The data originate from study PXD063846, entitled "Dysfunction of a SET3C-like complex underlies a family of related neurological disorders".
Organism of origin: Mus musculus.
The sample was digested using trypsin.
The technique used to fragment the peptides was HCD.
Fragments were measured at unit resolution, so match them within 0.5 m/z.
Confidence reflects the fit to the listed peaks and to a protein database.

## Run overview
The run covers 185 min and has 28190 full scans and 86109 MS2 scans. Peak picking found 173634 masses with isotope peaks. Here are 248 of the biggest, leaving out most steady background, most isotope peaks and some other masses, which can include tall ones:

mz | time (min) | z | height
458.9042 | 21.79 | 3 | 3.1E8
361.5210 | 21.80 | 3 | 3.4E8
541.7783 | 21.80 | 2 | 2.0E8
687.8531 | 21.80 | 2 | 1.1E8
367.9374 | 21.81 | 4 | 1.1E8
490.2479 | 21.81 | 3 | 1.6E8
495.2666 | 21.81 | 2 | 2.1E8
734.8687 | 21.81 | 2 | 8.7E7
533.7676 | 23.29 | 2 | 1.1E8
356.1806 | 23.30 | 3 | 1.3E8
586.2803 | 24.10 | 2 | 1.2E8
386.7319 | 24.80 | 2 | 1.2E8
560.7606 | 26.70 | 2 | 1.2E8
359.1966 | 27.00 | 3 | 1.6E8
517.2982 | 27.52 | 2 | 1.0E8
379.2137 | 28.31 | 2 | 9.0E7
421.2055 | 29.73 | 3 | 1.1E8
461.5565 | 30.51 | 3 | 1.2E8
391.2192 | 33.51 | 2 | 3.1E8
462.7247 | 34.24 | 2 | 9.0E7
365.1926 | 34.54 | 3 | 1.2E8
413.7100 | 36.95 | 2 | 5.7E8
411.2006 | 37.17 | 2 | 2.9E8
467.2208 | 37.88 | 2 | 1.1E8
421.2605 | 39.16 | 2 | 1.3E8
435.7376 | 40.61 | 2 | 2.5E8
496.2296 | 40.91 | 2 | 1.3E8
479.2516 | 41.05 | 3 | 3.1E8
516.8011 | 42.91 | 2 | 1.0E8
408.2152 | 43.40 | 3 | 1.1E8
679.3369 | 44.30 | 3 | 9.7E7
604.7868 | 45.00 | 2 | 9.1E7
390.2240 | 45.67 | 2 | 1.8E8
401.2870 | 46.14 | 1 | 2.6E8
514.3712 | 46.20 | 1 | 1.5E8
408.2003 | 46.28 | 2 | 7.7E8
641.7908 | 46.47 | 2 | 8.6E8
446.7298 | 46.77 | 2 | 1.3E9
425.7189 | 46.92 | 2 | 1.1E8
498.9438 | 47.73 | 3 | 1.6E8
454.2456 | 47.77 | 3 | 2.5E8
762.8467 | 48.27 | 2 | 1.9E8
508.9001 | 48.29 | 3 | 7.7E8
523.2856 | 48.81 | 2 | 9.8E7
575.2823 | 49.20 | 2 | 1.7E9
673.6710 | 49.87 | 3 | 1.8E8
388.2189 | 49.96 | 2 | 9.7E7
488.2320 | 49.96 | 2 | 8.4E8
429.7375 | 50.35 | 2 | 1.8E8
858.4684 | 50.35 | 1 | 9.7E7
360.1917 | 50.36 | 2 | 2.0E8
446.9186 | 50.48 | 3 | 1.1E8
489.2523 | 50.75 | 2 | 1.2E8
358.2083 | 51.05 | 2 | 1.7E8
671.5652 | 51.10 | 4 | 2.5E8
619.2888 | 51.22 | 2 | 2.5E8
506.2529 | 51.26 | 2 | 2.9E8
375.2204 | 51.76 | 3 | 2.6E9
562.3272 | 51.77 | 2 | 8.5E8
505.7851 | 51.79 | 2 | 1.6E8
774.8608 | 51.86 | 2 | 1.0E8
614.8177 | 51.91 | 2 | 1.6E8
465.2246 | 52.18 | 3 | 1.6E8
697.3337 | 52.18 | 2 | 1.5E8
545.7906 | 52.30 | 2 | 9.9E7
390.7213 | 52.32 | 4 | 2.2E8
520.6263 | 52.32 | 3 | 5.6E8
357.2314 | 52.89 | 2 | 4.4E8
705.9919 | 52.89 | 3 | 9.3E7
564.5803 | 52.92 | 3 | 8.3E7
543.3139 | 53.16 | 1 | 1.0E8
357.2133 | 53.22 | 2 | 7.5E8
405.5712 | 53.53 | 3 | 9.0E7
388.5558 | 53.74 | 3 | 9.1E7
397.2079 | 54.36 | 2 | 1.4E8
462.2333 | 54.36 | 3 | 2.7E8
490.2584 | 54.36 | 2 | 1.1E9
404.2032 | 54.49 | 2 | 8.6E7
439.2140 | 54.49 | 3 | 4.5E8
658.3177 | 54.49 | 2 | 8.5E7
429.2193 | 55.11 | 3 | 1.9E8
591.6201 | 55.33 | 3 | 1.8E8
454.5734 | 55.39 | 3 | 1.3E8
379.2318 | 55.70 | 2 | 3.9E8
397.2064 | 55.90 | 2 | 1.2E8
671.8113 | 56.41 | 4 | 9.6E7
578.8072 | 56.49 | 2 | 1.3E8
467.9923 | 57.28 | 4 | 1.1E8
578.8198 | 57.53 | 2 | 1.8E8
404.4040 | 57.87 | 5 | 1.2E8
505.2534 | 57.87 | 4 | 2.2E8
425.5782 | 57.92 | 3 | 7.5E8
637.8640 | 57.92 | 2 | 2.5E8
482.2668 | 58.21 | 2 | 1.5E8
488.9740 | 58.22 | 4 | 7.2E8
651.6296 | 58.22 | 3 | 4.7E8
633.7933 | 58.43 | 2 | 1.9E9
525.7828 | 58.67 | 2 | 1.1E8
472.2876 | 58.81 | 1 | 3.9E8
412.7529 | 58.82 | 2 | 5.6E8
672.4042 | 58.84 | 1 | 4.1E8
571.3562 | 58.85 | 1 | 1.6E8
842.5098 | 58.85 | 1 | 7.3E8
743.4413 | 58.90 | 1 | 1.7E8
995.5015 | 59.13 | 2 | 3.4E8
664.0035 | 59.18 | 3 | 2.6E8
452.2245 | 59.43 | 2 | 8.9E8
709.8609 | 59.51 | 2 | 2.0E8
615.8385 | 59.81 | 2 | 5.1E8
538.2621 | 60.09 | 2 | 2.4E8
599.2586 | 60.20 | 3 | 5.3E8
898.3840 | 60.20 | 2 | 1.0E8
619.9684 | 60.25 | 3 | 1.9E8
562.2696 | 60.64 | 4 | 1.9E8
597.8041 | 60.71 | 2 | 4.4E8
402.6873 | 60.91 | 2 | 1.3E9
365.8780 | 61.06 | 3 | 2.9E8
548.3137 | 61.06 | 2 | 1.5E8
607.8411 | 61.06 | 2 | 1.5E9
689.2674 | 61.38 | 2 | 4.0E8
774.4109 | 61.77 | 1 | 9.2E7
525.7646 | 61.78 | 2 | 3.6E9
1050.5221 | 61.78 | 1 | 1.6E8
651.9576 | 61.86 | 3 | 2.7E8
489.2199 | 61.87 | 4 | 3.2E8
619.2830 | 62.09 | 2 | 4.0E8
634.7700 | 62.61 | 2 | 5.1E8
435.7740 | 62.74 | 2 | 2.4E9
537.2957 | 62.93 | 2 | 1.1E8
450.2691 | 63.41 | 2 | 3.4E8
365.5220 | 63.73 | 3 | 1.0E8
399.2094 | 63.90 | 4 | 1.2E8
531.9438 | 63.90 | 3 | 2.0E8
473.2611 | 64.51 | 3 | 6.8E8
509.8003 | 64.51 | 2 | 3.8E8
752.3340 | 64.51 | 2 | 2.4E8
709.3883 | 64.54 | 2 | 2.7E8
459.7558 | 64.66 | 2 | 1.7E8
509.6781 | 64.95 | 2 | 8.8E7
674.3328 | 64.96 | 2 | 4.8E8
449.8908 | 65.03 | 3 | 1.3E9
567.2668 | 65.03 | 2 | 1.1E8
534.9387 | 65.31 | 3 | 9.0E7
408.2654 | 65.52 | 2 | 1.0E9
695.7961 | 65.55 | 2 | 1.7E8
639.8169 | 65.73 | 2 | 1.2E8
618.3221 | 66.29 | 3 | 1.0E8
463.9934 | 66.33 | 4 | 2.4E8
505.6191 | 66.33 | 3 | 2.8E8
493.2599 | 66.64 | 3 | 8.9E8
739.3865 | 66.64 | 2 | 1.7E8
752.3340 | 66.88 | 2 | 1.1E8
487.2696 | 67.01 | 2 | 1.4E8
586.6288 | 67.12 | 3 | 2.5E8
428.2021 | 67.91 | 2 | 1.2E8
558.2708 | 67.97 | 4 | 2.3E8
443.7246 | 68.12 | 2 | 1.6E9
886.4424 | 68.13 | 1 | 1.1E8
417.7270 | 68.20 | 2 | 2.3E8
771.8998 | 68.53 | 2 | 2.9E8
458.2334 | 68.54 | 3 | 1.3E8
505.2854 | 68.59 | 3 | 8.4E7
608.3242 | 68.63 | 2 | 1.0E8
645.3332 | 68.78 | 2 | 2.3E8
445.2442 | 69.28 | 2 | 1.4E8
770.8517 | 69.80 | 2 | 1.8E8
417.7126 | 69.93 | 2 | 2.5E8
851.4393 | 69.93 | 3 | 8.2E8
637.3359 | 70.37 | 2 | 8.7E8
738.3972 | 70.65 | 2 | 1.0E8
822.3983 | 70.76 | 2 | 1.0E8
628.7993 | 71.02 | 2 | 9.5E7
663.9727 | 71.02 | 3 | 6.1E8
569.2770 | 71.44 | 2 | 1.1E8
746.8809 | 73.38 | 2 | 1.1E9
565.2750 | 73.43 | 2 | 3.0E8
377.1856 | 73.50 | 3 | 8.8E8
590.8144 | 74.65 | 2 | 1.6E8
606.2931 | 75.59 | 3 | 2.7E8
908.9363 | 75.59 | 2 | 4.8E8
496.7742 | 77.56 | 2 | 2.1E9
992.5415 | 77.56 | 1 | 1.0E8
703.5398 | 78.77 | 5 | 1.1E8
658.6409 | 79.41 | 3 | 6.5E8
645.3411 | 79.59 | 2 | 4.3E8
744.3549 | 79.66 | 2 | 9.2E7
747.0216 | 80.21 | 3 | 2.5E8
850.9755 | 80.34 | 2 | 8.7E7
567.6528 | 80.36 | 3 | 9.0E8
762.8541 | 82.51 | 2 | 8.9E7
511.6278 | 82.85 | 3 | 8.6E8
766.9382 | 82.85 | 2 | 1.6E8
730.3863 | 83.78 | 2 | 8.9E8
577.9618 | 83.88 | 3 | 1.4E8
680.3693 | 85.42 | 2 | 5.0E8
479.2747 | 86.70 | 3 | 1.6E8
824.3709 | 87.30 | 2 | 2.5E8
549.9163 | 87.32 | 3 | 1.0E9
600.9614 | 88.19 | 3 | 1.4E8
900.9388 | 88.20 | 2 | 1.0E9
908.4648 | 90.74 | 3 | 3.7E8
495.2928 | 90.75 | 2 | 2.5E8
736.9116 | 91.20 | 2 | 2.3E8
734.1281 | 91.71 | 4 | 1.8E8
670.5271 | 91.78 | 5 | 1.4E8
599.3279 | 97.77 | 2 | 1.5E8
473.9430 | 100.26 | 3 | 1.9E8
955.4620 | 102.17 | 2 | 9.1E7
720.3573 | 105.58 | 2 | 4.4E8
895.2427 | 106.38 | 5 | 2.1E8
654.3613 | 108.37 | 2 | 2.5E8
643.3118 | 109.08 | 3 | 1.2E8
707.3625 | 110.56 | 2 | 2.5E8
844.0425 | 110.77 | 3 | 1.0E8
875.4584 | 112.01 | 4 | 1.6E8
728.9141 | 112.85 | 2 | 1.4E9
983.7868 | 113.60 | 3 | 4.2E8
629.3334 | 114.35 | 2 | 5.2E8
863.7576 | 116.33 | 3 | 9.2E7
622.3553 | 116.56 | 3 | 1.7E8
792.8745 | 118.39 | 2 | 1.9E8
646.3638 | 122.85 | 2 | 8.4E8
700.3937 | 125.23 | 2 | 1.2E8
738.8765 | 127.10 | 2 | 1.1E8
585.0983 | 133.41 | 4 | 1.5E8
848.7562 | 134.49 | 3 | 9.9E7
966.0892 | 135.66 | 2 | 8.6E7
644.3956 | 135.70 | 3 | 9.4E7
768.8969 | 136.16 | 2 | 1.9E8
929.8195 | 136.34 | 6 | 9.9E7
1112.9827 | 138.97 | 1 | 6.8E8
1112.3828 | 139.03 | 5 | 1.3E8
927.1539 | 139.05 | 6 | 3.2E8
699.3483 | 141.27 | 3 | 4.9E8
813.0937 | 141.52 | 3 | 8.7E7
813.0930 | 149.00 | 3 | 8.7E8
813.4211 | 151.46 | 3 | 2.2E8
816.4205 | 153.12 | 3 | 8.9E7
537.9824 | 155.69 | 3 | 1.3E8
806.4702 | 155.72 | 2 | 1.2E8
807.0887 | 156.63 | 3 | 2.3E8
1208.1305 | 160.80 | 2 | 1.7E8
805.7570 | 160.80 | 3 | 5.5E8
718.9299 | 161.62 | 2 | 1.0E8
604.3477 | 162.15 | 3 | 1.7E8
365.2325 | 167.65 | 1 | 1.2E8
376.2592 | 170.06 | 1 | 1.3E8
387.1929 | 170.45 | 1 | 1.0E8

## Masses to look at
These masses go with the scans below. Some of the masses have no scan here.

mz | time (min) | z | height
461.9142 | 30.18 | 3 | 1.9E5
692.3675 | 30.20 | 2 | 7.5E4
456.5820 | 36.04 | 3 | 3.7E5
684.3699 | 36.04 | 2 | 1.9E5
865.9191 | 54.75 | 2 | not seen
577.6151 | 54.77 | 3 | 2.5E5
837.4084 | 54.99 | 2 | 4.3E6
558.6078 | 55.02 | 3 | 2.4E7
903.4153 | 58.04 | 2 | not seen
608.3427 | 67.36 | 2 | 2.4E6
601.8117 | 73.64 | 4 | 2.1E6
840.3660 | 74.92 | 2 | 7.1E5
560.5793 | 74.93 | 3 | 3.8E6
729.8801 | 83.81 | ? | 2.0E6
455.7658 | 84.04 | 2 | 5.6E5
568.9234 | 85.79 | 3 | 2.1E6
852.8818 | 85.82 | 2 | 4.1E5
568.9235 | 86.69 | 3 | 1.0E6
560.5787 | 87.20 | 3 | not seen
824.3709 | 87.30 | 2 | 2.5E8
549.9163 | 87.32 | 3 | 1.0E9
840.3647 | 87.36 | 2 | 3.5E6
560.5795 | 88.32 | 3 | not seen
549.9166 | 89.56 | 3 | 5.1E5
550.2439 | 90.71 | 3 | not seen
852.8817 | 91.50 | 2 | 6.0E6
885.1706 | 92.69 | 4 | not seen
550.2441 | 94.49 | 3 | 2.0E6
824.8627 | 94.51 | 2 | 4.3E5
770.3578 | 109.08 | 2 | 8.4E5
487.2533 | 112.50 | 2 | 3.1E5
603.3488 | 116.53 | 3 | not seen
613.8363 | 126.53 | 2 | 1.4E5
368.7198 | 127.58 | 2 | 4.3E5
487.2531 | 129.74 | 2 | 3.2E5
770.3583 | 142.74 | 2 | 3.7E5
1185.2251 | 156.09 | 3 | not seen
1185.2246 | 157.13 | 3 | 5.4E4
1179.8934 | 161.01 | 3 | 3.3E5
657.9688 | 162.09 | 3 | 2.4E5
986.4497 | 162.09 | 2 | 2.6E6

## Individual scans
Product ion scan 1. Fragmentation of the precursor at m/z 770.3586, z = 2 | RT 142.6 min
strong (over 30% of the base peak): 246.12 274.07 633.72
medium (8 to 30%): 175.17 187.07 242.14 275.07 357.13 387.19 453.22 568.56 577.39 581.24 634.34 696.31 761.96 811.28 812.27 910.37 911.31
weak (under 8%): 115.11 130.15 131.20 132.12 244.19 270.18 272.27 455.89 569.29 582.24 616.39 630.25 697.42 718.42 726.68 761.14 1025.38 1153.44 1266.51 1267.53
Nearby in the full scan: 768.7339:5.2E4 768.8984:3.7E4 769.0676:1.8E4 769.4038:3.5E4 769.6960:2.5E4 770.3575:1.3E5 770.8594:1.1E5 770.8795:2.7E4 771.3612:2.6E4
Marked peaks: 175.17 -> y1 +R, 453.22 -> y3 +YD, 581.24 -> y4 +K, 696.31 -> y5 +D, 811.28 -> y6 +D, 910.37 -> y7 +V, 455.89 -> y7²⁺, 1025.38 -> y8 +D, 1153.44 -> y9 +Q, 577.39 -> y9²⁺, 1266.51 -> y10 +L, 633.72 -> y10²⁺, 726.68 -> y11²⁺ +W, 274.07 -> b2 +SW, 387.19 -> b3 +L, 630.25 -> b5 +QD, 246.12 -> a2, 582.24 -> y4 13C, 697.42 -> y5 13C, 812.27 -> y6 13C, 911.31 -> y7 13C, 1267.53 -> y10 13C
Peptide call: SWLQDVDDKYDR
Estimated probability: 99%

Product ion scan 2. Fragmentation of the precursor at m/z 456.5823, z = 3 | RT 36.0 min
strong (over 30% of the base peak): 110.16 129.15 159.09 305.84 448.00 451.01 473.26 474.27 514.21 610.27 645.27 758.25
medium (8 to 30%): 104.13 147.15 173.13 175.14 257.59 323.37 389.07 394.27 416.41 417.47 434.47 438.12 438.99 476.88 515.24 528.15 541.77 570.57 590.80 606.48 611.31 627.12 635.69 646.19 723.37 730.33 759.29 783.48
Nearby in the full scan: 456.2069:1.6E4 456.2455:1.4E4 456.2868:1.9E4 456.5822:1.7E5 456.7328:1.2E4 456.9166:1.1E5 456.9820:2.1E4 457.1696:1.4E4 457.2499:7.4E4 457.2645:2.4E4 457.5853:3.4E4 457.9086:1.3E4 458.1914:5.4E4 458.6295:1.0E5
Marked peaks: 175.14 -> y1 +R, 473.26 -> y4 +GLQ, 610.27 -> y5 +H, 305.84 -> y5²⁺, 723.37 -> y6 +L, 606.48 -> y10²⁺, 514.21 -> b4, 257.59 -> b4²⁺, 645.27 -> b5 +M, 323.37 -> b5²⁺, 758.25 -> b6 +L, 448.00 -> b7²⁺ +H, 476.88 -> b8²⁺ +G, 129.15 -> a1, 104.13 -> imm. M, 110.16 -> imm. H, 474.27 -> y4 13C, 515.24 -> b4 13C, 611.31 -> y5 13C, 646.19 -> b5 13C, 759.29 -> b6 13C
Peptide call: RTQQMLHGLQR
Estimated probability: 99%

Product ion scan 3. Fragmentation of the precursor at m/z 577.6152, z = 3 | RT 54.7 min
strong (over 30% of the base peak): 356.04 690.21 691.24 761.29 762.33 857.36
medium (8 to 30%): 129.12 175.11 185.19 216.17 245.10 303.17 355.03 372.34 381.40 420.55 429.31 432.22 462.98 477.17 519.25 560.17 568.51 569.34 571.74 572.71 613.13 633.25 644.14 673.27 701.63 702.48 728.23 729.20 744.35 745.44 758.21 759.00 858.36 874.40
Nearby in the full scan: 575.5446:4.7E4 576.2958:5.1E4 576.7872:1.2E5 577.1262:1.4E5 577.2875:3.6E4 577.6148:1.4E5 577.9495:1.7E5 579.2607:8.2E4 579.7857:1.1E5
Marked peaks: 175.11 -> y1 +R, 303.17 -> y2 +Q, 432.22 -> y3 +E, 519.25 -> y4 +S, 633.25 -> y5 +N, 690.21 -> y6 +G, 761.29 -> y7 +A, 381.40 -> y7²⁺, 874.40 -> y8 +L, 728.23 -> b6, 857.36 -> b7 +E, 429.31 -> b7²⁺, 673.27 -> y6-NH3, 129.12 -> b1 or b2²⁺, 571.74 -> precursor-H2O³⁺, 691.24 -> y6 13C, 729.20 -> b6 13C, 762.33 -> y7 13C, 858.36 -> b7 13C
Peptide call: [Carbamidomethyl]-AKDLQDELAGNSEQR
Estimated probability: 40%
Also possible: AK[Carbamidomethyl]DLQDELAGNSEQR 30%

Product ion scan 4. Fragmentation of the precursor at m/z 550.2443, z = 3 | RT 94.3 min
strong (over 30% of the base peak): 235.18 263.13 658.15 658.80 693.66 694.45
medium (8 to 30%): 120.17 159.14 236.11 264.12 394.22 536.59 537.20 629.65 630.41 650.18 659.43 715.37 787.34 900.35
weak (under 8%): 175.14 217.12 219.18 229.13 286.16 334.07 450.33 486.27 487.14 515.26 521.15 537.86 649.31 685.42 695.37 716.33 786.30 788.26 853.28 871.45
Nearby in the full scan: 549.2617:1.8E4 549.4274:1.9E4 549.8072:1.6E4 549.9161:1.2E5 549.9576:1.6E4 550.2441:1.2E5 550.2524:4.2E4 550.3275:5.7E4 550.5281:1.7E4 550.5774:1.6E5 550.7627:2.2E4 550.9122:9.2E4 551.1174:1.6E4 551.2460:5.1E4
Marked peaks: 175.14 -> y1 +R, 450.33 -> y3 +C[Carbamidomethyl]N[Deamidated], 521.15 -> y4 +A, 650.18 -> y5 +E, 787.34 -> y6 +H, 394.22 -> y6²⁺, 900.35 -> y7 +L, 486.27 -> y8²⁺ +A, 536.59 -> y9²⁺ +T, 629.65 -> y10²⁺ +W, 658.15 -> y11²⁺ +G, 693.66 -> y12²⁺ +A, 263.13 -> b2 +DF, 334.07 -> b3 +A, 649.31 -> y11-H2O²⁺, 235.18 -> a2, 120.17 -> imm. F, 159.14 -> imm. W, 788.26 -> y6 13C
Peptide call: DFAGWTALHEAC[Carbamidomethyl]N[Deamidated]R
Estimated probability: 98%

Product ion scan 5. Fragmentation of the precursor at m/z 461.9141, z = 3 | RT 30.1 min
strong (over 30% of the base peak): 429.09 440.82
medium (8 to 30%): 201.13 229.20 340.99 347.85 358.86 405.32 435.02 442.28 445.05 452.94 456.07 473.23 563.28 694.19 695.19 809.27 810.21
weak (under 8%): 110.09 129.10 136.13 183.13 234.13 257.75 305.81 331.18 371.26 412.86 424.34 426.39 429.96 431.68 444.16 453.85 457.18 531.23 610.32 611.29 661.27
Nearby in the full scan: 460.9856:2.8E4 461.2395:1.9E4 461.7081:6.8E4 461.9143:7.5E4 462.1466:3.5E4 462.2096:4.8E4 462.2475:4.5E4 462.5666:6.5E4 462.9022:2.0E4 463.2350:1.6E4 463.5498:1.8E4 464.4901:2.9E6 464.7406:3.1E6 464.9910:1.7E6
Against scan 2, the neutral mass is about 16.00 Da heavier. The peaks in common include that scan's b4²⁺, y4, y5 and y5²⁺. Moved by the same mass, divided by the ion's charge: that scan's b5 to 661.27, b5²⁺ to 331.18.
Marked peaks: 473.23 -> y4, 610.32 -> y5 +H, 305.81 -> y5²⁺, 257.75 -> b4²⁺, 661.27 -> b5 +M[Oxidation], 331.18 -> b5²⁺, 129.10 -> a1, 110.09 -> imm. H
Peptide call: RTQQM[Oxidation]LHGLQR
Estimated probability: 90%

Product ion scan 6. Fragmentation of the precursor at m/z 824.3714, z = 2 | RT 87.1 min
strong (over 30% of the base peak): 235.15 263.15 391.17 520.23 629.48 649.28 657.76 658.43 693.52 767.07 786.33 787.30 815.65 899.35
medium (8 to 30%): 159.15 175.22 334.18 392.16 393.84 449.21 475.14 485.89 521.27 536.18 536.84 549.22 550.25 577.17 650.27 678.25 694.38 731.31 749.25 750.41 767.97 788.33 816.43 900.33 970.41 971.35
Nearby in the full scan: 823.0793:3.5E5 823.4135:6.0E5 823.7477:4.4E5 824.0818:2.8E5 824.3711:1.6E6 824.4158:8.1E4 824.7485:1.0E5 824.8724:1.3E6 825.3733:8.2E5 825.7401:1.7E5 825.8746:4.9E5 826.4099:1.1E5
Against scan 4, the neutral mass is about 0.98 Da lighter. Recurring here: that scan's b2, b3, y1, y8²⁺, y9²⁺, y10²⁺, y11²⁺ and y12²⁺.
Marked peaks: 175.22 -> y1 +R, 449.21 -> y3 +C[Carbamidomethyl]N, 520.23 -> y4 +A, 649.28 -> y5 +E, 786.33 -> y6 +H, 899.35 -> y7 +L, 970.41 -> y8 +A, 485.89 -> y8²⁺, 536.18 -> y9²⁺ +T, 629.48 -> y10²⁺ +W, 657.76 -> y11²⁺ +G, 693.52 -> y12²⁺ +A, 767.07 -> y13²⁺ +F, 263.15 -> b2 +DF, 334.18 -> b3 +A, 391.17 -> b4 +G, 577.17 -> b5 +W, 678.25 -> b6 +T, 749.25 -> b7 +A, 731.31 -> b7-H2O, 235.15 -> a2, 549.22 -> a5, 815.65 -> precursor-H2O²⁺, 159.15 -> imm. W, 392.16 -> b4 13C, 521.27 -> y4 13C, 787.30 -> y6 13C, 900.33 -> y7 13C, 971.35 -> y8 13C
Peptide call: DFAGWTALHEAC[Carbamidomethyl]NR
Estimated probability: 99%

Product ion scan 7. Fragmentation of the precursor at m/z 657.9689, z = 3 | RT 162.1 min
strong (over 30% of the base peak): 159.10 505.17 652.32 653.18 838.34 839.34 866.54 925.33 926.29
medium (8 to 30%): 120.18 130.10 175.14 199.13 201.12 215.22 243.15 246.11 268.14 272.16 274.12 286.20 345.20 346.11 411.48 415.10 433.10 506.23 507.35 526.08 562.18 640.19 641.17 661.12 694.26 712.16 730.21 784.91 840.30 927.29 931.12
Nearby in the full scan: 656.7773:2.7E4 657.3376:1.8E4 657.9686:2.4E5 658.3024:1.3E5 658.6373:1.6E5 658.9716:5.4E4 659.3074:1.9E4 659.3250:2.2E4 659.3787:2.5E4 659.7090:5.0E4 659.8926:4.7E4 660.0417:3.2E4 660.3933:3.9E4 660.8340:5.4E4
Marked peaks: 175.14 -> y1 +R, 345.20 -> y3 +GL, 505.17 -> y4 +C[Carbamidomethyl], 652.32 -> y5 +F, 838.34 -> y6 +W, 925.33 -> y7 +S, 130.10 -> b1 +[Acetyl]-S, 433.10 -> b4 +SSE, 562.18 -> b5 +E, 199.13 -> b2-H2O, 415.10 -> b4-H2O, 730.21 -> b7-H2O, 661.12 -> b6 or b11²⁺, 120.18 -> imm. F, 159.10 -> imm. W
Peptide call: [Acetyl]-SSSEEVSWISWFC[Carbamidomethyl]GLR
Estimated probability: 99%

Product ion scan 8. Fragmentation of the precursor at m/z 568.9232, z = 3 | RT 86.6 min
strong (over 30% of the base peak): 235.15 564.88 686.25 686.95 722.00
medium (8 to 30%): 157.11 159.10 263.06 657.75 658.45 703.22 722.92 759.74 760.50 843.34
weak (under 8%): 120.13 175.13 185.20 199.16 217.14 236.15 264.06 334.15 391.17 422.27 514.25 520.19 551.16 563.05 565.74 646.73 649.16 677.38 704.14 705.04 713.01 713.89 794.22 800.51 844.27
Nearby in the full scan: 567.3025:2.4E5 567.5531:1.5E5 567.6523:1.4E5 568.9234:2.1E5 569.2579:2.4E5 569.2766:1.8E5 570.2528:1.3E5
Compared with scan 6, the neutral mass is about 57.02 Da heavier. Recurring here: scan 6's b2, b3, b4, y1, y4 and y5. Shifted by that mass, divided by the ion's charge: that scan's y6 to 843.34, y8²⁺ to 514.25, y9²⁺ to 564.88, y10²⁺ to 657.75, y11²⁺ to 686.25.
Marked peaks: 175.13 -> y1 +R, 520.19 -> y4 +AC[Carbamidomethyl]N, 649.16 -> y5 +E, 843.34 -> y6 +H[Carbamidomethyl], 422.27 -> y6²⁺, 514.25 -> y8²⁺ +AL, 564.88 -> y9²⁺ +T, 657.75 -> y10²⁺ +W, 686.25 -> y11²⁺ +G, 722.00 -> y12²⁺ +A, 263.06 -> b2 +DF, 334.15 -> b3 +A, 391.17 -> b4 +G, 157.11 -> y1-H2O, 235.15 -> a2, 563.05 -> precursor-H2O³⁺, 120.13 -> imm. F, 159.10 -> imm. W, 844.27 -> y6 13C
Peptide call: DFAGWTALH[Carbamidomethyl]EAC[Carbamidomethyl]NR
Estimated probability: 70%

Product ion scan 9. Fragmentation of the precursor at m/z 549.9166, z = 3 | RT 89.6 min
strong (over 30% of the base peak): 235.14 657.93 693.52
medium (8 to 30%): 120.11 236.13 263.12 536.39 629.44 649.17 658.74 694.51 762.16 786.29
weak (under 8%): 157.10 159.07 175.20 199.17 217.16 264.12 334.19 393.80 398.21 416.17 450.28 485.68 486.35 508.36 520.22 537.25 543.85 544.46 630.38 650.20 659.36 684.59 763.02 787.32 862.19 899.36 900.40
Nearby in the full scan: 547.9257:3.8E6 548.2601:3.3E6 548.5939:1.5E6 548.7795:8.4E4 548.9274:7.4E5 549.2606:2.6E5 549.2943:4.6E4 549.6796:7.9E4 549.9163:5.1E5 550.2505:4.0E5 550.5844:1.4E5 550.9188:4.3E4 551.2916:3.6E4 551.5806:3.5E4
The same neutral mass as scan 6, at another charge, but 2 min later. Recurring here: that scan's y5, y6, y7, y8²⁺, y9²⁺, y10²⁺, y11²⁺ and y12²⁺.
Marked peaks: 175.20 -> y1 +R, 520.22 -> y4 +AC[Carbamidomethyl]N, 649.17 -> y5 +E, 786.29 -> y6 +H, 393.80 -> y6²⁺, 899.36 -> y7 +L, 450.28 -> y7²⁺, 485.68 -> y8²⁺ +A, 536.39 -> y9²⁺ +T, 629.44 -> y10²⁺ +W, 657.93 -> y11²⁺ +G, 693.52 -> y12²⁺ +A, 263.12 -> b2 +DF, 334.19 -> b3 +A, 862.19 -> b8, 157.10 -> y1-H2O, 235.14 -> a2, 120.11 -> imm. F, 159.07 -> imm. W, 650.20 -> y5 13C, 787.32 -> y6 13C, 900.40 -> y7 13C
Peptide call: DFAGWTALHEAC[Carbamidomethyl]NR
Estimated probability: 99%

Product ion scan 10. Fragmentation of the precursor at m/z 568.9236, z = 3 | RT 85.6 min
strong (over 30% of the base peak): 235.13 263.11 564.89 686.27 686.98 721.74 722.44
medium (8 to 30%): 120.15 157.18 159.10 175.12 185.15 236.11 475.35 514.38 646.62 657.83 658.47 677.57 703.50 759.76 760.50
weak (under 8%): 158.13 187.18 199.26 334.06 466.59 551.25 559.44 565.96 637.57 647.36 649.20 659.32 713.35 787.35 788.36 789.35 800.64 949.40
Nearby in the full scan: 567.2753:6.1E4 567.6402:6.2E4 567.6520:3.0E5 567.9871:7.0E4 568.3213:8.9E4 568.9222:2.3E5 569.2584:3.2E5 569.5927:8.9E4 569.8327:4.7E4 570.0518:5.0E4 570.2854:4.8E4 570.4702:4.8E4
Compared with scan 6, the neutral mass is about 57.02 Da heavier. The peaks in common include that scan's b2, b3, y1 and y5. Shifted by that mass, divided by the ion's charge: scan 6's y8²⁺ to 514.38, y9²⁺ to 564.89, y10²⁺ to 657.83, y11²⁺ to 686.27, y12²⁺ to 721.74.
Marked peaks: 175.12 -> y1 +R, 649.20 -> y5, 514.38 -> y8²⁺ +ALH[Carbamidomethyl], 564.89 -> y9²⁺ +T, 657.83 -> y10²⁺ +W, 686.27 -> y11²⁺ +G, 721.74 -> y12²⁺ +A, 263.11 -> b2 +DF, 334.06 -> b3 +A, 157.18 -> y1-H2O, 677.57 -> y11-H2O²⁺, 235.13 -> a2, 120.15 -> imm. F, 159.10 -> imm. W
Peptide call: DFAGWTALH[Carbamidomethyl]EAC[Carbamidomethyl]NR
Estimated probability: 65%

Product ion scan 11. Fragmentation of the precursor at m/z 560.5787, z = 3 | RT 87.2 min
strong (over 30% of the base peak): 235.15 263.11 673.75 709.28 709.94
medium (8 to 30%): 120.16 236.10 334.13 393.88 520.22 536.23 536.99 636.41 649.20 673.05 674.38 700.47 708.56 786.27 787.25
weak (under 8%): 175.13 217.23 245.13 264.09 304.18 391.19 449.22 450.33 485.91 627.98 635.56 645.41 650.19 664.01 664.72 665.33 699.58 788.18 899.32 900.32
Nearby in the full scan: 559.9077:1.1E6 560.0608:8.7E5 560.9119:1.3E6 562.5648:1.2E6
Against scan 6, the neutral mass is about 31.99 Da heavier. The peaks in common include that scan's y1, y3, y4, y5, y6, y7, y8²⁺ and y9²⁺. Moved by the same mass, divided by the ion's charge: scan 6's y10²⁺ to 645.41, y11²⁺ to 673.75, y12²⁺ to 709.28.
Marked peaks: 175.13 -> y1 +R, 449.22 -> y3 +C[Carbamidomethyl]N, 520.22 -> y4 +A, 649.20 -> y5 +E, 786.27 -> y6 +H, 393.88 -> y6²⁺, 899.32 -> y7 +L, 450.33 -> y7²⁺, 485.91 -> y8²⁺ +A, 536.23 -> y9²⁺ +T, 645.41 -> y10²⁺ +W[Dioxidation], 673.75 -> y11²⁺ +G, 709.28 -> y12²⁺ +A, 263.11 -> b2 +DF, 334.13 -> b3 +A, 636.41 -> y10-H2O²⁺, 664.72 -> y11-H2O²⁺, 700.47 -> y12-H2O²⁺, 245.13 -> b2-H2O, 235.15 -> a2, 120.16 -> imm. F, 650.19 -> y5 13C, 787.25 -> y6 13C, 900.32 -> y7 13C
Peptide call: DFAGW[Dioxidation]TALHEAC[Carbamidomethyl]NR
Estimated probability: 90%

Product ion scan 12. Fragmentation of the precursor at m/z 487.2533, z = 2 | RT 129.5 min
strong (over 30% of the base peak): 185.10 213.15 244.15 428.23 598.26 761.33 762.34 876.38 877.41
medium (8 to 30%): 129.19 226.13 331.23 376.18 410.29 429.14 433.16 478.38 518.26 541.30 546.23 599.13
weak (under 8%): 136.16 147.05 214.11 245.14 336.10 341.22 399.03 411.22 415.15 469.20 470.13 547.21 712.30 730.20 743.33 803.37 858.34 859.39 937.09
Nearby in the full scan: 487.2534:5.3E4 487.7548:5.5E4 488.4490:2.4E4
Marked peaks: 147.05 -> y1 +K, 244.15 -> y2 +P, 331.23 -> y3 +S, 428.23 -> y4 +P, 541.30 -> y5 +I, 598.26 -> y6 +G, 761.33 -> y7 +Y, 876.38 -> y8 +D, 213.15 -> b2 +PD, 376.18 -> b3 +Y, 433.16 -> b4 +G, 546.23 -> b5 +I, 730.20 -> b7 +PS, 129.19 -> y1-H2O, 226.13 -> y2-H2O, 410.29 -> y4-H2O, 743.33 -> y7-H2O, 858.34 -> y8-H2O, 859.39 -> y8-NH3, 415.15 -> b4-H2O, 712.30 -> b7-H2O, 185.10 -> a2, 518.26 -> a5, 478.38 -> precursor-H2O²⁺, 136.16 -> imm. Y, 429.14 -> y4 13C, 547.21 -> b5 13C, 599.13 -> y6 13C, 762.34 -> y7 13C, 877.41 -> y8 13C
Peptide call: PDYGIPSPK
Estimated probability: 50%
Also possible: PDYGLPSPK 50%

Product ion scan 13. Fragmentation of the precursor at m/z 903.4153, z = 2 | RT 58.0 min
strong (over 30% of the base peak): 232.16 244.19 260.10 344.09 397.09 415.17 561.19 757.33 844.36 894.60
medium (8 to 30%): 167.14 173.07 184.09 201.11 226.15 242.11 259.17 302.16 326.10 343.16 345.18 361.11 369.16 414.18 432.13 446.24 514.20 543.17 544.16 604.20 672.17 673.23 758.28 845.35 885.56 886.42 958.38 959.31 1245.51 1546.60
Marked peaks: 244.19 -> y2 +PK, 345.18 -> y3 +T, 446.24 -> y4 +T, 757.33 -> y7 +PVD, 844.36 -> y8 +S, 958.38 -> y9 +N, 1546.60 -> y15, 260.10 -> b2 +QM, 361.11 -> b3 +T, 432.13 -> b4 +A, 226.15 -> y2-H2O, 242.11 -> b2-H2O, 343.16 -> b3-H2O, 344.09 -> b3-NH3, 414.18 -> b4-H2O, 415.17 -> b4-NH3, 543.17 -> b5-H2O, 544.16 -> b5-NH3, 672.17 -> b6-H2O, 232.16 -> a2, 561.19 -> b5 or y5, 1245.51 -> y12 or b12, 894.60 -> precursor-H2O²⁺, 758.28 -> y7 13C, 845.35 -> y8 13C, 959.31 -> y9 13C
Peptide call: QMTAEESANSPVDTTPK
Estimated probability: 99%

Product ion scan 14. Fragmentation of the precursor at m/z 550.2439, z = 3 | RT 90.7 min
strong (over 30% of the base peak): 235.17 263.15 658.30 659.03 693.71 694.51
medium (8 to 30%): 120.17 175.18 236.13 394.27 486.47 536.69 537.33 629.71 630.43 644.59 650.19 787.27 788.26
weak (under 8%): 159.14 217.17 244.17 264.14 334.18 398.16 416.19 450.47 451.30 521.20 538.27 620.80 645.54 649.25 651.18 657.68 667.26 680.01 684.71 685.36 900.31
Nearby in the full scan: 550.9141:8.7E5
Same precursor as scan 4, but 4 min earlier. Shared peaks include that scan's y6, y6²⁺, y7, y8²⁺, y9²⁺, y10²⁺, y11²⁺ and y12²⁺.
Marked peaks: 175.18 -> y1 +R, 521.20 -> y4 +AC[Carbamidomethyl]N[Deamidated], 650.19 -> y5 +E, 787.27 -> y6 +H, 394.27 -> y6²⁺, 900.31 -> y7 +L, 486.47 -> y8²⁺ +A, 536.69 -> y9²⁺ +T, 629.71 -> y10²⁺ +W, 658.30 -> y11²⁺ +G, 693.71 -> y12²⁺ +A, 263.15 -> b2 +DF, 334.18 -> b3 +A, 620.80 -> y10-H2O²⁺, 235.17 -> a2, 120.17 -> imm. F, 159.14 -> imm. W, 651.18 -> y5 13C, 788.26 -> y6 13C
Peptide call: DFAGWTALHEAC[Carbamidomethyl]N[Deamidated]R
Estimated probability: 98%

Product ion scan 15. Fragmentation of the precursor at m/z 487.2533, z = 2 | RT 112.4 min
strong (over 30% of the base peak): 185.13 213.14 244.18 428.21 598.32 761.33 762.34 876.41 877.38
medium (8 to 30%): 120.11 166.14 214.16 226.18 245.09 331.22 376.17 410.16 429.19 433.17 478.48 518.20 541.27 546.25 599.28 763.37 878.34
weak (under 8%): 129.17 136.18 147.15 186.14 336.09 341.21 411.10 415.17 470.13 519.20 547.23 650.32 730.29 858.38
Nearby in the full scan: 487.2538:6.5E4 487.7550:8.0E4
Marked peaks: 147.15 -> y1 +K, 244.18 -> y2 +P, 331.22 -> y3 +S, 428.21 -> y4 +P, 541.27 -> y5 +I, 598.32 -> y6 +G, 761.33 -> y7 +Y, 876.41 -> y8 +D, 213.14 -> b2 +PD, 376.17 -> b3 +Y, 433.17 -> b4 +G, 546.25 -> b5 +I, 730.29 -> b7 +PS, 129.17 -> y1-H2O, 226.18 -> y2-H2O, 410.16 -> y4-H2O, 858.38 -> y8-H2O, 415.17 -> b4-H2O, 185.13 -> a2, 518.20 -> a5, 478.48 -> precursor-H2O²⁺, 136.18 -> imm. Y, 411.10 -> y4-H2O 13C, 429.19 -> y4 13C, 547.23 -> b5 13C, 599.28 -> y6 13C, 762.34 -> y7 13C, 877.38 -> y8 13C
Peptide call: PDYGIPSPK
Estimated probability: 50%
Also possible: PDYGLPSPK 50%

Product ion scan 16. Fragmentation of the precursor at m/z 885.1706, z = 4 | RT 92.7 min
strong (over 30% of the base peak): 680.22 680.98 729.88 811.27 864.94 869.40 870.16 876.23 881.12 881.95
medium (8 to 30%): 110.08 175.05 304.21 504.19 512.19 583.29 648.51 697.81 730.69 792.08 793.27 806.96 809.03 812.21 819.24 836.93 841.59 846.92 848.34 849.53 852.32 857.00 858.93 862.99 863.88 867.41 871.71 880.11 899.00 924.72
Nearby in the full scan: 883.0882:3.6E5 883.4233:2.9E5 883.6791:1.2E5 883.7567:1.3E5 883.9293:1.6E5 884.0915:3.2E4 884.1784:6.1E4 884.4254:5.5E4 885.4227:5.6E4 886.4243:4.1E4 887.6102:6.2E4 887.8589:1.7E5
Marked peaks: 175.05 -> y1 +R, 304.21 -> y2 +E, 504.19 -> y4 +AE, 819.24 -> y7 +EAD, 899.00 -> y15²⁺, 811.27 -> y21³⁺, 924.72 -> y24³⁺ +VQI, 512.19 -> b4, 583.29 -> b5 +A, 680.22 -> b6 +P, 729.88 -> b13²⁺, 871.71 -> b16²⁺ +PAD, 848.34 -> b8-H2O, 110.08 -> imm. H
Peptide call: M[Oxidation]LNHAPSVQIHDVPADLLTYDRTDEADAEER
Estimated probability: 90%

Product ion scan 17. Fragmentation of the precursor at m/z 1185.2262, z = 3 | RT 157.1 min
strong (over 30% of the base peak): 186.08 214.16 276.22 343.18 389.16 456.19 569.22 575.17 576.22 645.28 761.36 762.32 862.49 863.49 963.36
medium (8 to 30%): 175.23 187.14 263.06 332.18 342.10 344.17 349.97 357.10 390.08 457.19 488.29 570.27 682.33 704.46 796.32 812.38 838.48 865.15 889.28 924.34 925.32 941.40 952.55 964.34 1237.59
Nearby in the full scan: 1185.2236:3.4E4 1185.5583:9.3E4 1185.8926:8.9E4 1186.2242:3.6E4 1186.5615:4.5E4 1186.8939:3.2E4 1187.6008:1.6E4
Marked peaks: 175.23 -> y1 +R, 276.22 -> y2 +T, 389.16 -> y3 +I, 488.29 -> y4 +V, 575.17 -> y5 +S, 704.46 -> y6 +E, 761.36 -> y7 +G, 862.49 -> y8 +T, 963.36 -> y9 +T, 214.16 -> b2 +NV, 343.18 -> b3 +E, 456.19 -> b4 +L, 569.22 -> b5 +I, 812.38 -> b7 +NE, 941.40 -> b8 +E, 924.34 -> b8-NH3, 186.08 -> a2, 390.08 -> y3 13C, 457.19 -> b4 13C, 570.27 -> b5 13C, 762.32 -> y7 13C, 863.49 -> y8 13C, 964.34 -> y9 13C
Peptide call: NVELINEEAAM[Oxidation]FDSLLM[Oxidation]DSYVSSTTGESVITR
Estimated probability: 90%

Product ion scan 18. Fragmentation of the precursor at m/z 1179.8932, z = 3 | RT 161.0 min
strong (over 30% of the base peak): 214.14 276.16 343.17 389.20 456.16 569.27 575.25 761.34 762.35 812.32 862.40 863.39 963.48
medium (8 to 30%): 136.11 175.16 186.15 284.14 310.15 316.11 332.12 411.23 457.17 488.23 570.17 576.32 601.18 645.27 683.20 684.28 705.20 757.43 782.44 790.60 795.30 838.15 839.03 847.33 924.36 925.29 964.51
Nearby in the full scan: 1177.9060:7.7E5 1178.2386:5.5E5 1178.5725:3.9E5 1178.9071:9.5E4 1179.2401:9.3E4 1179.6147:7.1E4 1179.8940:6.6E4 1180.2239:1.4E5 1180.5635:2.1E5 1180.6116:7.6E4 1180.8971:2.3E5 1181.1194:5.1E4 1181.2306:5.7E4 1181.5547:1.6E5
Against scan 17, the neutral mass is about 16.00 Da lighter. The peaks in common include that scan's y1, y2, y3, y4, y5, y7, y8 and y9.
Marked peaks: 175.16 -> y1 +R, 276.16 -> y2 +T, 389.20 -> y3 +I, 488.23 -> y4 +V, 575.25 -> y5 +S, 761.34 -> y7 +GE, 862.40 -> y8 +T, 963.48 -> y9 +T, 214.14 -> b2 +NV, 343.17 -> b3 +E, 456.16 -> b4 +L, 569.27 -> b5 +I, 683.20 -> b6 +N, 812.32 -> b7 +E, 782.44 -> b14²⁺, 839.03 -> b15²⁺ +L, 795.30 -> b7-NH3, 924.36 -> b8-NH3, 136.11 -> imm. Y, 457.17 -> b4 13C, 576.32 -> y5 13C, 762.35 -> y7 13C, 863.39 -> y8 13C, 925.29 -> b8-NH3 13C, 964.51 -> y9 13C
Peptide call: NVELINEEAAMFDSLLM[Oxidation]DSYVSSTTGESVITR
Estimated probability: 60%
Also possible: NVELINEEAAM[Oxidation]FDSLLMDSYVSSTTGESVITR 30%

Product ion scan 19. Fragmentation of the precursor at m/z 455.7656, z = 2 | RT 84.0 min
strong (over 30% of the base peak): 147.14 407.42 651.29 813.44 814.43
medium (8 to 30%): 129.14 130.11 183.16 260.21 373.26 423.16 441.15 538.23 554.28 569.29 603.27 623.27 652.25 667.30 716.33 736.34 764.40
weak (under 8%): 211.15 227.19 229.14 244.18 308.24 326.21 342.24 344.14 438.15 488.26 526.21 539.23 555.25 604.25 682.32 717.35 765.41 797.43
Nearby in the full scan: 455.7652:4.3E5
Marked peaks: 147.14 -> y1 +K, 260.21 -> y2 +I, 373.26 -> y3 +L, 488.26 -> y4 +D, 603.27 -> y5 +D, 716.33 -> y6 +I, 813.44 -> y7 +P, 407.42 -> y7²⁺, 308.24 -> b3 +PPI, 423.16 -> b4 +D, 538.23 -> b5 +D, 651.29 -> b6 +L, 764.40 -> b7 +I, 129.14 -> y1-H2O, 130.11 -> y1-NH3, 623.27 -> a6, 539.23 -> b5 13C, 604.25 -> y5 13C, 652.25 -> b6 13C, 717.35 -> y6 13C, 765.41 -> b7 13C, 814.43 -> y7 13C
Peptide call: PPIDDLIK
Estimated probability: 99%

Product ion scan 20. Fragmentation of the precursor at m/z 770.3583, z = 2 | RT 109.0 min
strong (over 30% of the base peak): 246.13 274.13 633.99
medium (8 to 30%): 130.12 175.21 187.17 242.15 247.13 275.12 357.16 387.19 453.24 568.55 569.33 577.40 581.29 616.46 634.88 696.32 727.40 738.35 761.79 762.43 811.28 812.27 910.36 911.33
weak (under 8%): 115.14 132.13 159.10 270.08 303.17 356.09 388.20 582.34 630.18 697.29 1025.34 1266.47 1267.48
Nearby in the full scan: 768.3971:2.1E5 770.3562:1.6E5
Same precursor as scan 1, but 34 min earlier. Shared peaks include that scan's y4, y5, y6, y7, y8, y9²⁺, y10 and y10²⁺.
Marked peaks: 175.21 -> y1 +R, 453.24 -> y3 +YD, 581.29 -> y4 +K, 696.32 -> y5 +D, 811.28 -> y6 +D, 910.36 -> y7 +V, 1025.34 -> y8 +D, 577.40 -> y9²⁺ +Q, 1266.47 -> y10 +L, 633.99 -> y10²⁺, 274.13 -> b2 +SW, 387.19 -> b3 +L, 630.18 -> b5 +QD, 246.13 -> a2, 159.10 -> imm. W, 388.20 -> b3 13C, 582.34 -> y4 13C, 697.29 -> y5 13C, 812.27 -> y6 13C, 911.33 -> y7 13C
Peptide call: SWLQDVDDKYDR
Estimated probability: 99%

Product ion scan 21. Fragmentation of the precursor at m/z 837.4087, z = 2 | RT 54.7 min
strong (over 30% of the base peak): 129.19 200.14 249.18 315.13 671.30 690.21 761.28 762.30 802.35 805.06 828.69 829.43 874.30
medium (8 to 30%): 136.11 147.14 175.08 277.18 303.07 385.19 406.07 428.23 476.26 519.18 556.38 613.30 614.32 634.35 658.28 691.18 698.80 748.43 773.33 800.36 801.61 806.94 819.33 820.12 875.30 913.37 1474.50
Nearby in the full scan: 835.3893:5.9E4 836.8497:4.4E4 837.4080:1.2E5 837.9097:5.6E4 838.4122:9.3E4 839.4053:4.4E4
Marked peaks: 175.08 -> y1 +R, 303.07 -> y2 +Q, 519.18 -> y4 +SE, 690.21 -> y6 +GN, 761.28 -> y7 +A, 874.30 -> y8 +L, 1474.50 -> y13, 802.35 -> y14²⁺ +K, 200.14 -> b2 +AK, 315.13 -> b3 +D, 428.23 -> b4 +L, 556.38 -> b5 +Q, 671.30 -> b6 +D, 800.36 -> b7 +E, 913.37 -> b8 +L, 828.69 -> precursor-H2O²⁺, 691.18 -> y6 13C, 762.30 -> y7 13C, 875.30 -> y8 13C
Peptide call: AKDLQDELAGNSEQR
Estimated probability: 99%

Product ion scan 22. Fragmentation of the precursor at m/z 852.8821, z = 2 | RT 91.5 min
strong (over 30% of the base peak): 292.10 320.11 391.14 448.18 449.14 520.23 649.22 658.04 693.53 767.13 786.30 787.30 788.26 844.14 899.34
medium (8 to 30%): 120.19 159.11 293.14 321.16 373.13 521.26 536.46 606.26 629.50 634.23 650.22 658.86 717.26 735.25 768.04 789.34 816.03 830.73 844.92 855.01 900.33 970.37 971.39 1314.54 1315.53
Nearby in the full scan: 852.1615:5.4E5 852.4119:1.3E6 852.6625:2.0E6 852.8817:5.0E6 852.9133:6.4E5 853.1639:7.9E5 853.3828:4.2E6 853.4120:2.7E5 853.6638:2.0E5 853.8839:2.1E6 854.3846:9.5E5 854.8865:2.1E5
Relative to scan 6, the neutral mass is about 57.02 Da heavier. The peaks in common include that scan's y6, y7, y8, y9²⁺, y10²⁺, y11²⁺, y12²⁺ and y13²⁺. Shifted by that mass: scan 6's b2 to 320.11, b3 to 391.14, b4 to 448.18, b5 to 634.23, b6 to 735.25.
Marked peaks: 520.23 -> y4, 649.22 -> y5 +E, 786.30 -> y6 +H, 899.34 -> y7 +L, 970.37 -> y8 +A, 536.46 -> y9²⁺ +T, 629.50 -> y10²⁺ +W, 1314.54 -> y11 +G, 658.04 -> y11²⁺, 693.53 -> y12²⁺ +A, 767.13 -> y13²⁺ +F, 320.11 -> b2 +[Carbamidomethyl]-DF, 391.14 -> b3 +A, 448.18 -> b4 +G, 634.23 -> b5 +W, 735.25 -> b6 +T, 373.13 -> b3-H2O, 717.26 -> b6-H2O, 292.10 -> a2, 606.26 -> a5, 844.14 -> precursor-H2O²⁺, 120.19 -> imm. F, 159.11 -> imm. W, 521.26 -> y4 13C, 650.22 -> y5 13C, 787.30 -> y6 13C, 900.33 -> y7 13C, 971.39 -> y8 13C
Peptide call: [Carbamidomethyl]-DFAGWTALHEAC[Carbamidomethyl]NR
Estimated probability: 75%
Also possible: D[Carbamidomethyl]FAGWTALHEAC[Carbamidomethyl]NR 10%

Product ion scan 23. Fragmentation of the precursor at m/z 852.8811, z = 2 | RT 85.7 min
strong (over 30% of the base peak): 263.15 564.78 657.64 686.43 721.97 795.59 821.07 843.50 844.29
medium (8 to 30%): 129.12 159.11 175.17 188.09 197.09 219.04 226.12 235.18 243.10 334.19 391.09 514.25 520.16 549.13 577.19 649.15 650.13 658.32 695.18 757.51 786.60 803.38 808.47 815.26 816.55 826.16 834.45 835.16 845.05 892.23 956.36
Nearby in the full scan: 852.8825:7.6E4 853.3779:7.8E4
Against scan 6, this peptide measures about 57.02 Da heavier. Shared peaks include scan 6's b2, b3, b4, b5, y1, y4 and y5. Shifted by that mass, divided by the ion's charge: that scan's y6 to 843.50, y7 to 956.36, y8²⁺ to 514.25, y9²⁺ to 564.78, y10²⁺ to 657.64.
Marked peaks: 175.17 -> y1 +R, 520.16 -> y4 +AC[Carbamidomethyl]N, 649.15 -> y5 +E, 843.50 -> y6 +H[Carbamidomethyl], 956.36 -> y7 +L, 514.25 -> y8²⁺ +A, 564.78 -> y9²⁺ +T, 657.64 -> y10²⁺ +W, 686.43 -> y11²⁺ +G, 721.97 -> y12²⁺ +A, 795.59 -> y13²⁺ +F, 263.15 -> b2 +DF, 334.19 -> b3 +A, 391.09 -> b4 +G, 577.19 -> b5 +W, 235.18 -> a2, 834.45 -> a8, 844.29 -> precursor-H2O²⁺, 159.11 -> imm. W
Peptide call: DFAGWTALH[Carbamidomethyl]EAC[Carbamidomethyl]NR
Estimated probability: 75%

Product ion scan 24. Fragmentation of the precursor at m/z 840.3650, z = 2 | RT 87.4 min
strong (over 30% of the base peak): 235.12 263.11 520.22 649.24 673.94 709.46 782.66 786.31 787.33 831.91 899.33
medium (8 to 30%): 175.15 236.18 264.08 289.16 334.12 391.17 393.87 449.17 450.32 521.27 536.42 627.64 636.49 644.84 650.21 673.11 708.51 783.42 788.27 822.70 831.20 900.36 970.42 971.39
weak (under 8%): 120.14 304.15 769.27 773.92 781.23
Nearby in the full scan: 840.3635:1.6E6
The same neutral mass as scan 11, at another charge and at about the same time. The peaks in common include scan 11's y3, y4, y5, y6, y7, y9²⁺, y11²⁺ and y12²⁺.
Marked peaks: 175.15 -> y1 +R, 289.16 -> y2 +N, 449.17 -> y3 +C[Carbamidomethyl], 520.22 -> y4 +A, 649.24 -> y5 +E, 786.31 -> y6 +H, 899.33 -> y7 +L, 970.42 -> y8 +A, 536.42 -> y9²⁺ +T, 673.94 -> y11²⁺ +GW[Dioxidation], 709.46 -> y12²⁺ +A, 782.66 -> y13²⁺ +F, 263.11 -> b2 +DF, 334.12 -> b3 +A, 391.17 -> b4 +G, 781.23 -> b7 +W[Dioxidation]TA, 769.27 -> y6-NH3, 636.49 -> y10-H2O²⁺, 773.92 -> y13-H2O²⁺, 235.12 -> a2, 831.20 -> precursor-H2O²⁺, 120.14 -> imm. F, 521.27 -> y4 13C, 650.21 -> y5 13C, 787.33 -> y6 13C, 900.36 -> y7 13C, 971.39 -> y8 13C
Peptide call: DFAGW[Dioxidation]TALHEAC[Carbamidomethyl]NR
Estimated probability: 90%

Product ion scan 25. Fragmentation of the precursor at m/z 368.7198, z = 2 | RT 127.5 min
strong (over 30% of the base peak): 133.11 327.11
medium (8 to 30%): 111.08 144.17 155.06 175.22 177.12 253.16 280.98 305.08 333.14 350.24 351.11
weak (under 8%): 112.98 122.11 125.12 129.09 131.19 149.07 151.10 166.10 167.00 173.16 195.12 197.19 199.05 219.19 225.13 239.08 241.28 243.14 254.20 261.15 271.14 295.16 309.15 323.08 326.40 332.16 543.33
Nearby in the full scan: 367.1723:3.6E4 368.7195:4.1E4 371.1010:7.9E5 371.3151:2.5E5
Marked peaks: nothing assigned
Peptide call: unidentified

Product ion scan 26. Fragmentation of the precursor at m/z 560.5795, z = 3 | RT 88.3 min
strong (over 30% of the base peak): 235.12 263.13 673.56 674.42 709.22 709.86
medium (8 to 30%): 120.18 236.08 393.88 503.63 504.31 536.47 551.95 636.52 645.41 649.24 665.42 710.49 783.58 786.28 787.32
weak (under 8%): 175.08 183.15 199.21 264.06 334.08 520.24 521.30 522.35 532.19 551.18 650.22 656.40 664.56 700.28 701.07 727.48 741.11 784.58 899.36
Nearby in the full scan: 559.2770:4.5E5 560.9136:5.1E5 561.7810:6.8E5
The same neutral mass as scan 24, at another charge. Shared peaks include scan 24's y1, y4, y5, y6, y7, y9²⁺, y11²⁺ and y12²⁺.
Marked peaks: 175.08 -> y1 +R, 520.24 -> y4 +AC[Carbamidomethyl]N, 649.24 -> y5 +E, 786.28 -> y6 +H, 393.88 -> y6²⁺, 899.36 -> y7 +L, 536.47 -> y9²⁺ +TA, 645.41 -> y10²⁺ +W[Dioxidation], 673.56 -> y11²⁺ +G, 709.22 -> y12²⁺ +A, 263.13 -> b2 +DF, 334.08 -> b3 +A, 636.52 -> y10-H2O²⁺, 700.28 -> y12-H2O²⁺, 235.12 -> a2, 120.18 -> imm. F, 650.22 -> y5 13C, 787.32 -> y6 13C
Peptide call: DFAGW[Dioxidation]TALHEAC[Carbamidomethyl]NR
Estimated probability: 85%

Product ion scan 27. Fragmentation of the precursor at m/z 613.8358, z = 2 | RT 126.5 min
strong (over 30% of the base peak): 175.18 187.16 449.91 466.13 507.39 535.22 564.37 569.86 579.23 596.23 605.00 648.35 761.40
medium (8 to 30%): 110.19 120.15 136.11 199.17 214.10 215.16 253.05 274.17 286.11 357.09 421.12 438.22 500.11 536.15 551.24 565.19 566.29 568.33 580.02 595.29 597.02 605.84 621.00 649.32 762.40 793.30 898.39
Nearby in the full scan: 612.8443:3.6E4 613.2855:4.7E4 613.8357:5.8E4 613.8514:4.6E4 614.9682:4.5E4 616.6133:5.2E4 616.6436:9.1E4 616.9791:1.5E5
Marked peaks: 175.18 -> y1 +R, 274.17 -> y2 +V, 421.12 -> y3 +F, 535.22 -> y4 +N, 648.35 -> y5 +L, 761.40 -> y6 +L, 898.39 -> y7 +H, 449.91 -> y7²⁺, 507.39 -> y8²⁺ +D, 564.37 -> y9²⁺ +N, 214.10 -> b2 +VN, 466.13 -> b4 +DH, 579.23 -> b5 +L, 438.22 -> a4, 551.24 -> a5, 605.00 -> precursor-H2O²⁺, 120.15 -> imm. F, 536.15 -> y4 13C, 649.32 -> y5 13C, 762.40 -> y6 13C
Peptide call: VNDHLLNFVR
Estimated probability: 99%

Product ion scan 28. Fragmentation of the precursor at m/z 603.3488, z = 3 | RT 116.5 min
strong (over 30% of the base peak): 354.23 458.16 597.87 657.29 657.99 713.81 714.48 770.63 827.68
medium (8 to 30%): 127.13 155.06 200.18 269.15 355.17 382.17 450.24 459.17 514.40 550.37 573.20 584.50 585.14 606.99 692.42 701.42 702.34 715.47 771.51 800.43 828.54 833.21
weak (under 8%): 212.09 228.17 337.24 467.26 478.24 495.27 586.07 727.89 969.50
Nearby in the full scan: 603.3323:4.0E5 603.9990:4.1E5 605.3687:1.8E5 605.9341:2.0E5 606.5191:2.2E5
Marked peaks: 458.16 -> y4, 573.20 -> y5 +D, 701.42 -> y6 +K, 800.43 -> y7 +V, 550.37 -> y10²⁺ +ADI, 606.99 -> y11²⁺ +L, 657.29 -> y12²⁺ +T, 713.81 -> y13²⁺ +I, 770.63 -> y14²⁺ +I, 827.68 -> y15²⁺ +N, 584.50 -> y16³⁺ +P, 155.06 -> b2 +GP, 269.15 -> b3 +N, 382.17 -> b4 +I, 495.27 -> b5 +I, 478.24 -> b5-NH3, 692.42 -> b7-NH3, 127.13 -> a2, 354.23 -> a4, 467.26 -> a5, 459.17 -> y4 13C, 702.34 -> y6 13C
Peptide call: GPNIITLADIVKDPVSR
Estimated probability: 99%

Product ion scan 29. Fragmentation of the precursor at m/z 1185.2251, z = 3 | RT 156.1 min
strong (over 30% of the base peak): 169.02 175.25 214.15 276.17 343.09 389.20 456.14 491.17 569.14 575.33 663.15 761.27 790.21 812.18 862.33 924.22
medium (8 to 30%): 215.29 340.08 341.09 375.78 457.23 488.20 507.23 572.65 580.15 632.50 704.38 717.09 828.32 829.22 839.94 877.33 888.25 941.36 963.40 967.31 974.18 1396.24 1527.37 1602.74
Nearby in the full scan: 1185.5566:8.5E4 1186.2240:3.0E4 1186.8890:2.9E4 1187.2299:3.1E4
Same precursor as scan 17. The peaks in common include that scan's y2, y3, y4, y5, y6, y7, y8 and y9.
Marked peaks: 175.25 -> y1 +R, 276.17 -> y2 +T, 389.20 -> y3 +I, 488.20 -> y4 +V, 575.33 -> y5 +S, 704.38 -> y6 +E, 761.27 -> y7 +G, 862.33 -> y8 +T, 963.40 -> y9 +T, 214.15 -> b2 +NV, 343.09 -> b3 +E, 456.14 -> b4 +L, 569.14 -> b5 +I, 812.18 -> b7 +NE, 941.36 -> b8 +E, 790.21 -> b14²⁺, 457.23 -> b4 13C
Peptide call: NVELINEEAAM[Oxidation]FDSLLM[Oxidation]DSYVSSTTGESVITR
Estimated probability: 90%

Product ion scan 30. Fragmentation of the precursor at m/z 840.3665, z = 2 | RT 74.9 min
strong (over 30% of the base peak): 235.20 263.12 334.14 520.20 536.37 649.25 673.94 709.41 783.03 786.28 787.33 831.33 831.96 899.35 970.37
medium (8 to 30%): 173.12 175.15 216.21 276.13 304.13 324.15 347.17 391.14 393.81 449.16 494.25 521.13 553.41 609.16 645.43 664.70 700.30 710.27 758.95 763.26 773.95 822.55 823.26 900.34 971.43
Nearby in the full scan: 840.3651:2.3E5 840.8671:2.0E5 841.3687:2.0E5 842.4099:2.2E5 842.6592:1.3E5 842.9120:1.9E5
Same neutral mass as scan 26, in a different charge state, but 13 min earlier. Shared peaks include that scan's y4, y5, y6, y7, y9²⁺, y10²⁺, y11²⁺ and y12²⁺.
Marked peaks: 175.15 -> y1 +R, 449.16 -> y3 +C[Carbamidomethyl]N, 520.20 -> y4 +A, 649.25 -> y5 +E, 786.28 -> y6 +H, 899.35 -> y7 +L, 970.37 -> y8 +A, 536.37 -> y9²⁺ +T, 645.43 -> y10²⁺ +W[Dioxidation], 673.94 -> y11²⁺ +G, 709.41 -> y12²⁺ +A, 783.03 -> y13²⁺ +F, 263.12 -> b2 +DF, 334.14 -> b3 +A, 391.14 -> b4 +G, 609.16 -> b5 +W[Dioxidation], 710.27 -> b6 +T, 700.30 -> y12-H2O²⁺, 773.95 -> y13-H2O²⁺, 763.26 -> b7-H2O, 235.20 -> a2, 831.33 -> precursor-H2O²⁺, 521.13 -> y4 13C, 787.33 -> y6 13C, 900.34 -> y7 13C, 971.43 -> y8 13C
Peptide call: DFAGW[Dioxidation]TALHEAC[Carbamidomethyl]NR
Estimated probability: 90%

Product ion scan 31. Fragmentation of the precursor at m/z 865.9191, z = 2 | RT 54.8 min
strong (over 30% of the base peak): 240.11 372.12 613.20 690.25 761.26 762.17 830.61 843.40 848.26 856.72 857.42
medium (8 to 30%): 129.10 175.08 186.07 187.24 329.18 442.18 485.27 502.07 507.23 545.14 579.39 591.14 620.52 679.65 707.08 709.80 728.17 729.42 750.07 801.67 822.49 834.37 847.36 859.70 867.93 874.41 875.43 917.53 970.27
Marked peaks: 175.08 -> y1 +R, 690.25 -> y6, 761.26 -> y7 +A, 874.41 -> y8 +L, 129.10 -> b1 +[Carbamidomethyl]-A, 372.12 -> b3 +KD, 485.27 -> b4 +L, 613.20 -> b5 +Q, 728.17 -> b6 +D, 970.27 -> b8 +EL, 240.11 -> b2-NH3, 502.07 -> y4-NH3 or y9²⁺, 856.72 -> precursor-H2O²⁺
Peptide call: [Carbamidomethyl]-AKDLQDELAGNSEQR
Estimated probability: 45%
Also possible: AK[Carbamidomethyl]DLQDELAGNSEQR 40%

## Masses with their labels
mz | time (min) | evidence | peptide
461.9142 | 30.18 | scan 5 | RTQQM[Oxidation]LHGLQR
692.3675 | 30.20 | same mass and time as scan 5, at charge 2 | RTQQM[Oxidation]LHGLQR
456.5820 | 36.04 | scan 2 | RTQQMLHGLQR
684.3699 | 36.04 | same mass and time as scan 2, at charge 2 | RTQQMLHGLQR
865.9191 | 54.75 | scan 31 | [Carbamidomethyl]-AKDLQDELAGNSEQR (site uncertain)
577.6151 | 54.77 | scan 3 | [Carbamidomethyl]-AKDLQDELAGNSEQR (only a guess)
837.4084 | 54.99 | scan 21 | AKDLQDELAGNSEQR
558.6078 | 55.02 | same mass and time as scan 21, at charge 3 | AKDLQDELAGNSEQR
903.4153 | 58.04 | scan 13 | QMTAEESANSPVDTTPK
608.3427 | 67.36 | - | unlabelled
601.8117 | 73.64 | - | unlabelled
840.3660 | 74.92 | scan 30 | DFAGW[Dioxidation]TALHEAC[Carbamidomethyl]NR
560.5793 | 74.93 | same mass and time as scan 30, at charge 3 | DFAGW[Dioxidation]TALHEAC[Carbamidomethyl]NR
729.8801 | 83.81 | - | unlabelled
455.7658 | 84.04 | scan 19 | PPIDDLIK
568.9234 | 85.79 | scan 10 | DFAGWTALH[Carbamidomethyl]EAC[Carbamidomethyl]NR (uncertain)
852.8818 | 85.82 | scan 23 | DFAGWTALH[Carbamidomethyl]EAC[Carbamidomethyl]NR (uncertain)
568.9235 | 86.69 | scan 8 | DFAGWTALH[Carbamidomethyl]EAC[Carbamidomethyl]NR (uncertain)
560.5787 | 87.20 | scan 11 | DFAGW[Dioxidation]TALHEAC[Carbamidomethyl]NR
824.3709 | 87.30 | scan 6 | DFAGWTALHEAC[Carbamidomethyl]NR
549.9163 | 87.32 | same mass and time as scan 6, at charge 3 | DFAGWTALHEAC[Carbamidomethyl]NR
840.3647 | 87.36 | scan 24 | DFAGW[Dioxidation]TALHEAC[Carbamidomethyl]NR
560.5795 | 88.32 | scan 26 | DFAGW[Dioxidation]TALHEAC[Carbamidomethyl]NR
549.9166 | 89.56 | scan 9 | DFAGWTALHEAC[Carbamidomethyl]NR
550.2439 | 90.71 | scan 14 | DFAGWTALHEAC[Carbamidomethyl]N[Deamidated]R
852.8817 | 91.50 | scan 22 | [Carbamidomethyl]-DFAGWTALHEAC[Carbamidomethyl]NR (site uncertain)
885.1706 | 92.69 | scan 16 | M[Oxidation]LNHAPSVQIHDVPADLLTYDRTDEADAEER
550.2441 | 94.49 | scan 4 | DFAGWTALHEAC[Carbamidomethyl]N[Deamidated]R
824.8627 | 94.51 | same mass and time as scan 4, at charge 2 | DFAGWTALHEAC[Carbamidomethyl]N[Deamidated]R
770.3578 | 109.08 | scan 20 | SWLQDVDDKYDR
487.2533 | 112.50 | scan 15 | PDYGIPSPK (I or L uncertain)
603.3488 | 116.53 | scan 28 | GPNIITLADIVKDPVSR
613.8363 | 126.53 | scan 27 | VNDHLLNFVR
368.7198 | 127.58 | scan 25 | unlabelled
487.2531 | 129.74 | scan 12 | PDYGIPSPK (I or L uncertain)
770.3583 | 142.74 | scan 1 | SWLQDVDDKYDR
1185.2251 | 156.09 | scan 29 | NVELINEEAAM[Oxidation]FDSLLM[Oxidation]DSYVSSTTGESVITR
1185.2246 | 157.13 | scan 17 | NVELINEEAAM[Oxidation]FDSLLM[Oxidation]DSYVSSTTGESVITR
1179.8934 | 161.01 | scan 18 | NVELINEEAAMFDSLLM[Oxidation]DSYVSSTTGESVITR (site uncertain)
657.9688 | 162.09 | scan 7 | [Acetyl]-SSSEEVSWISWFC[Carbamidomethyl]GLR
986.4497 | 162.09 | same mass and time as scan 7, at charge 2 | [Acetyl]-SSSEEVSWISWFC[Carbamidomethyl]GLR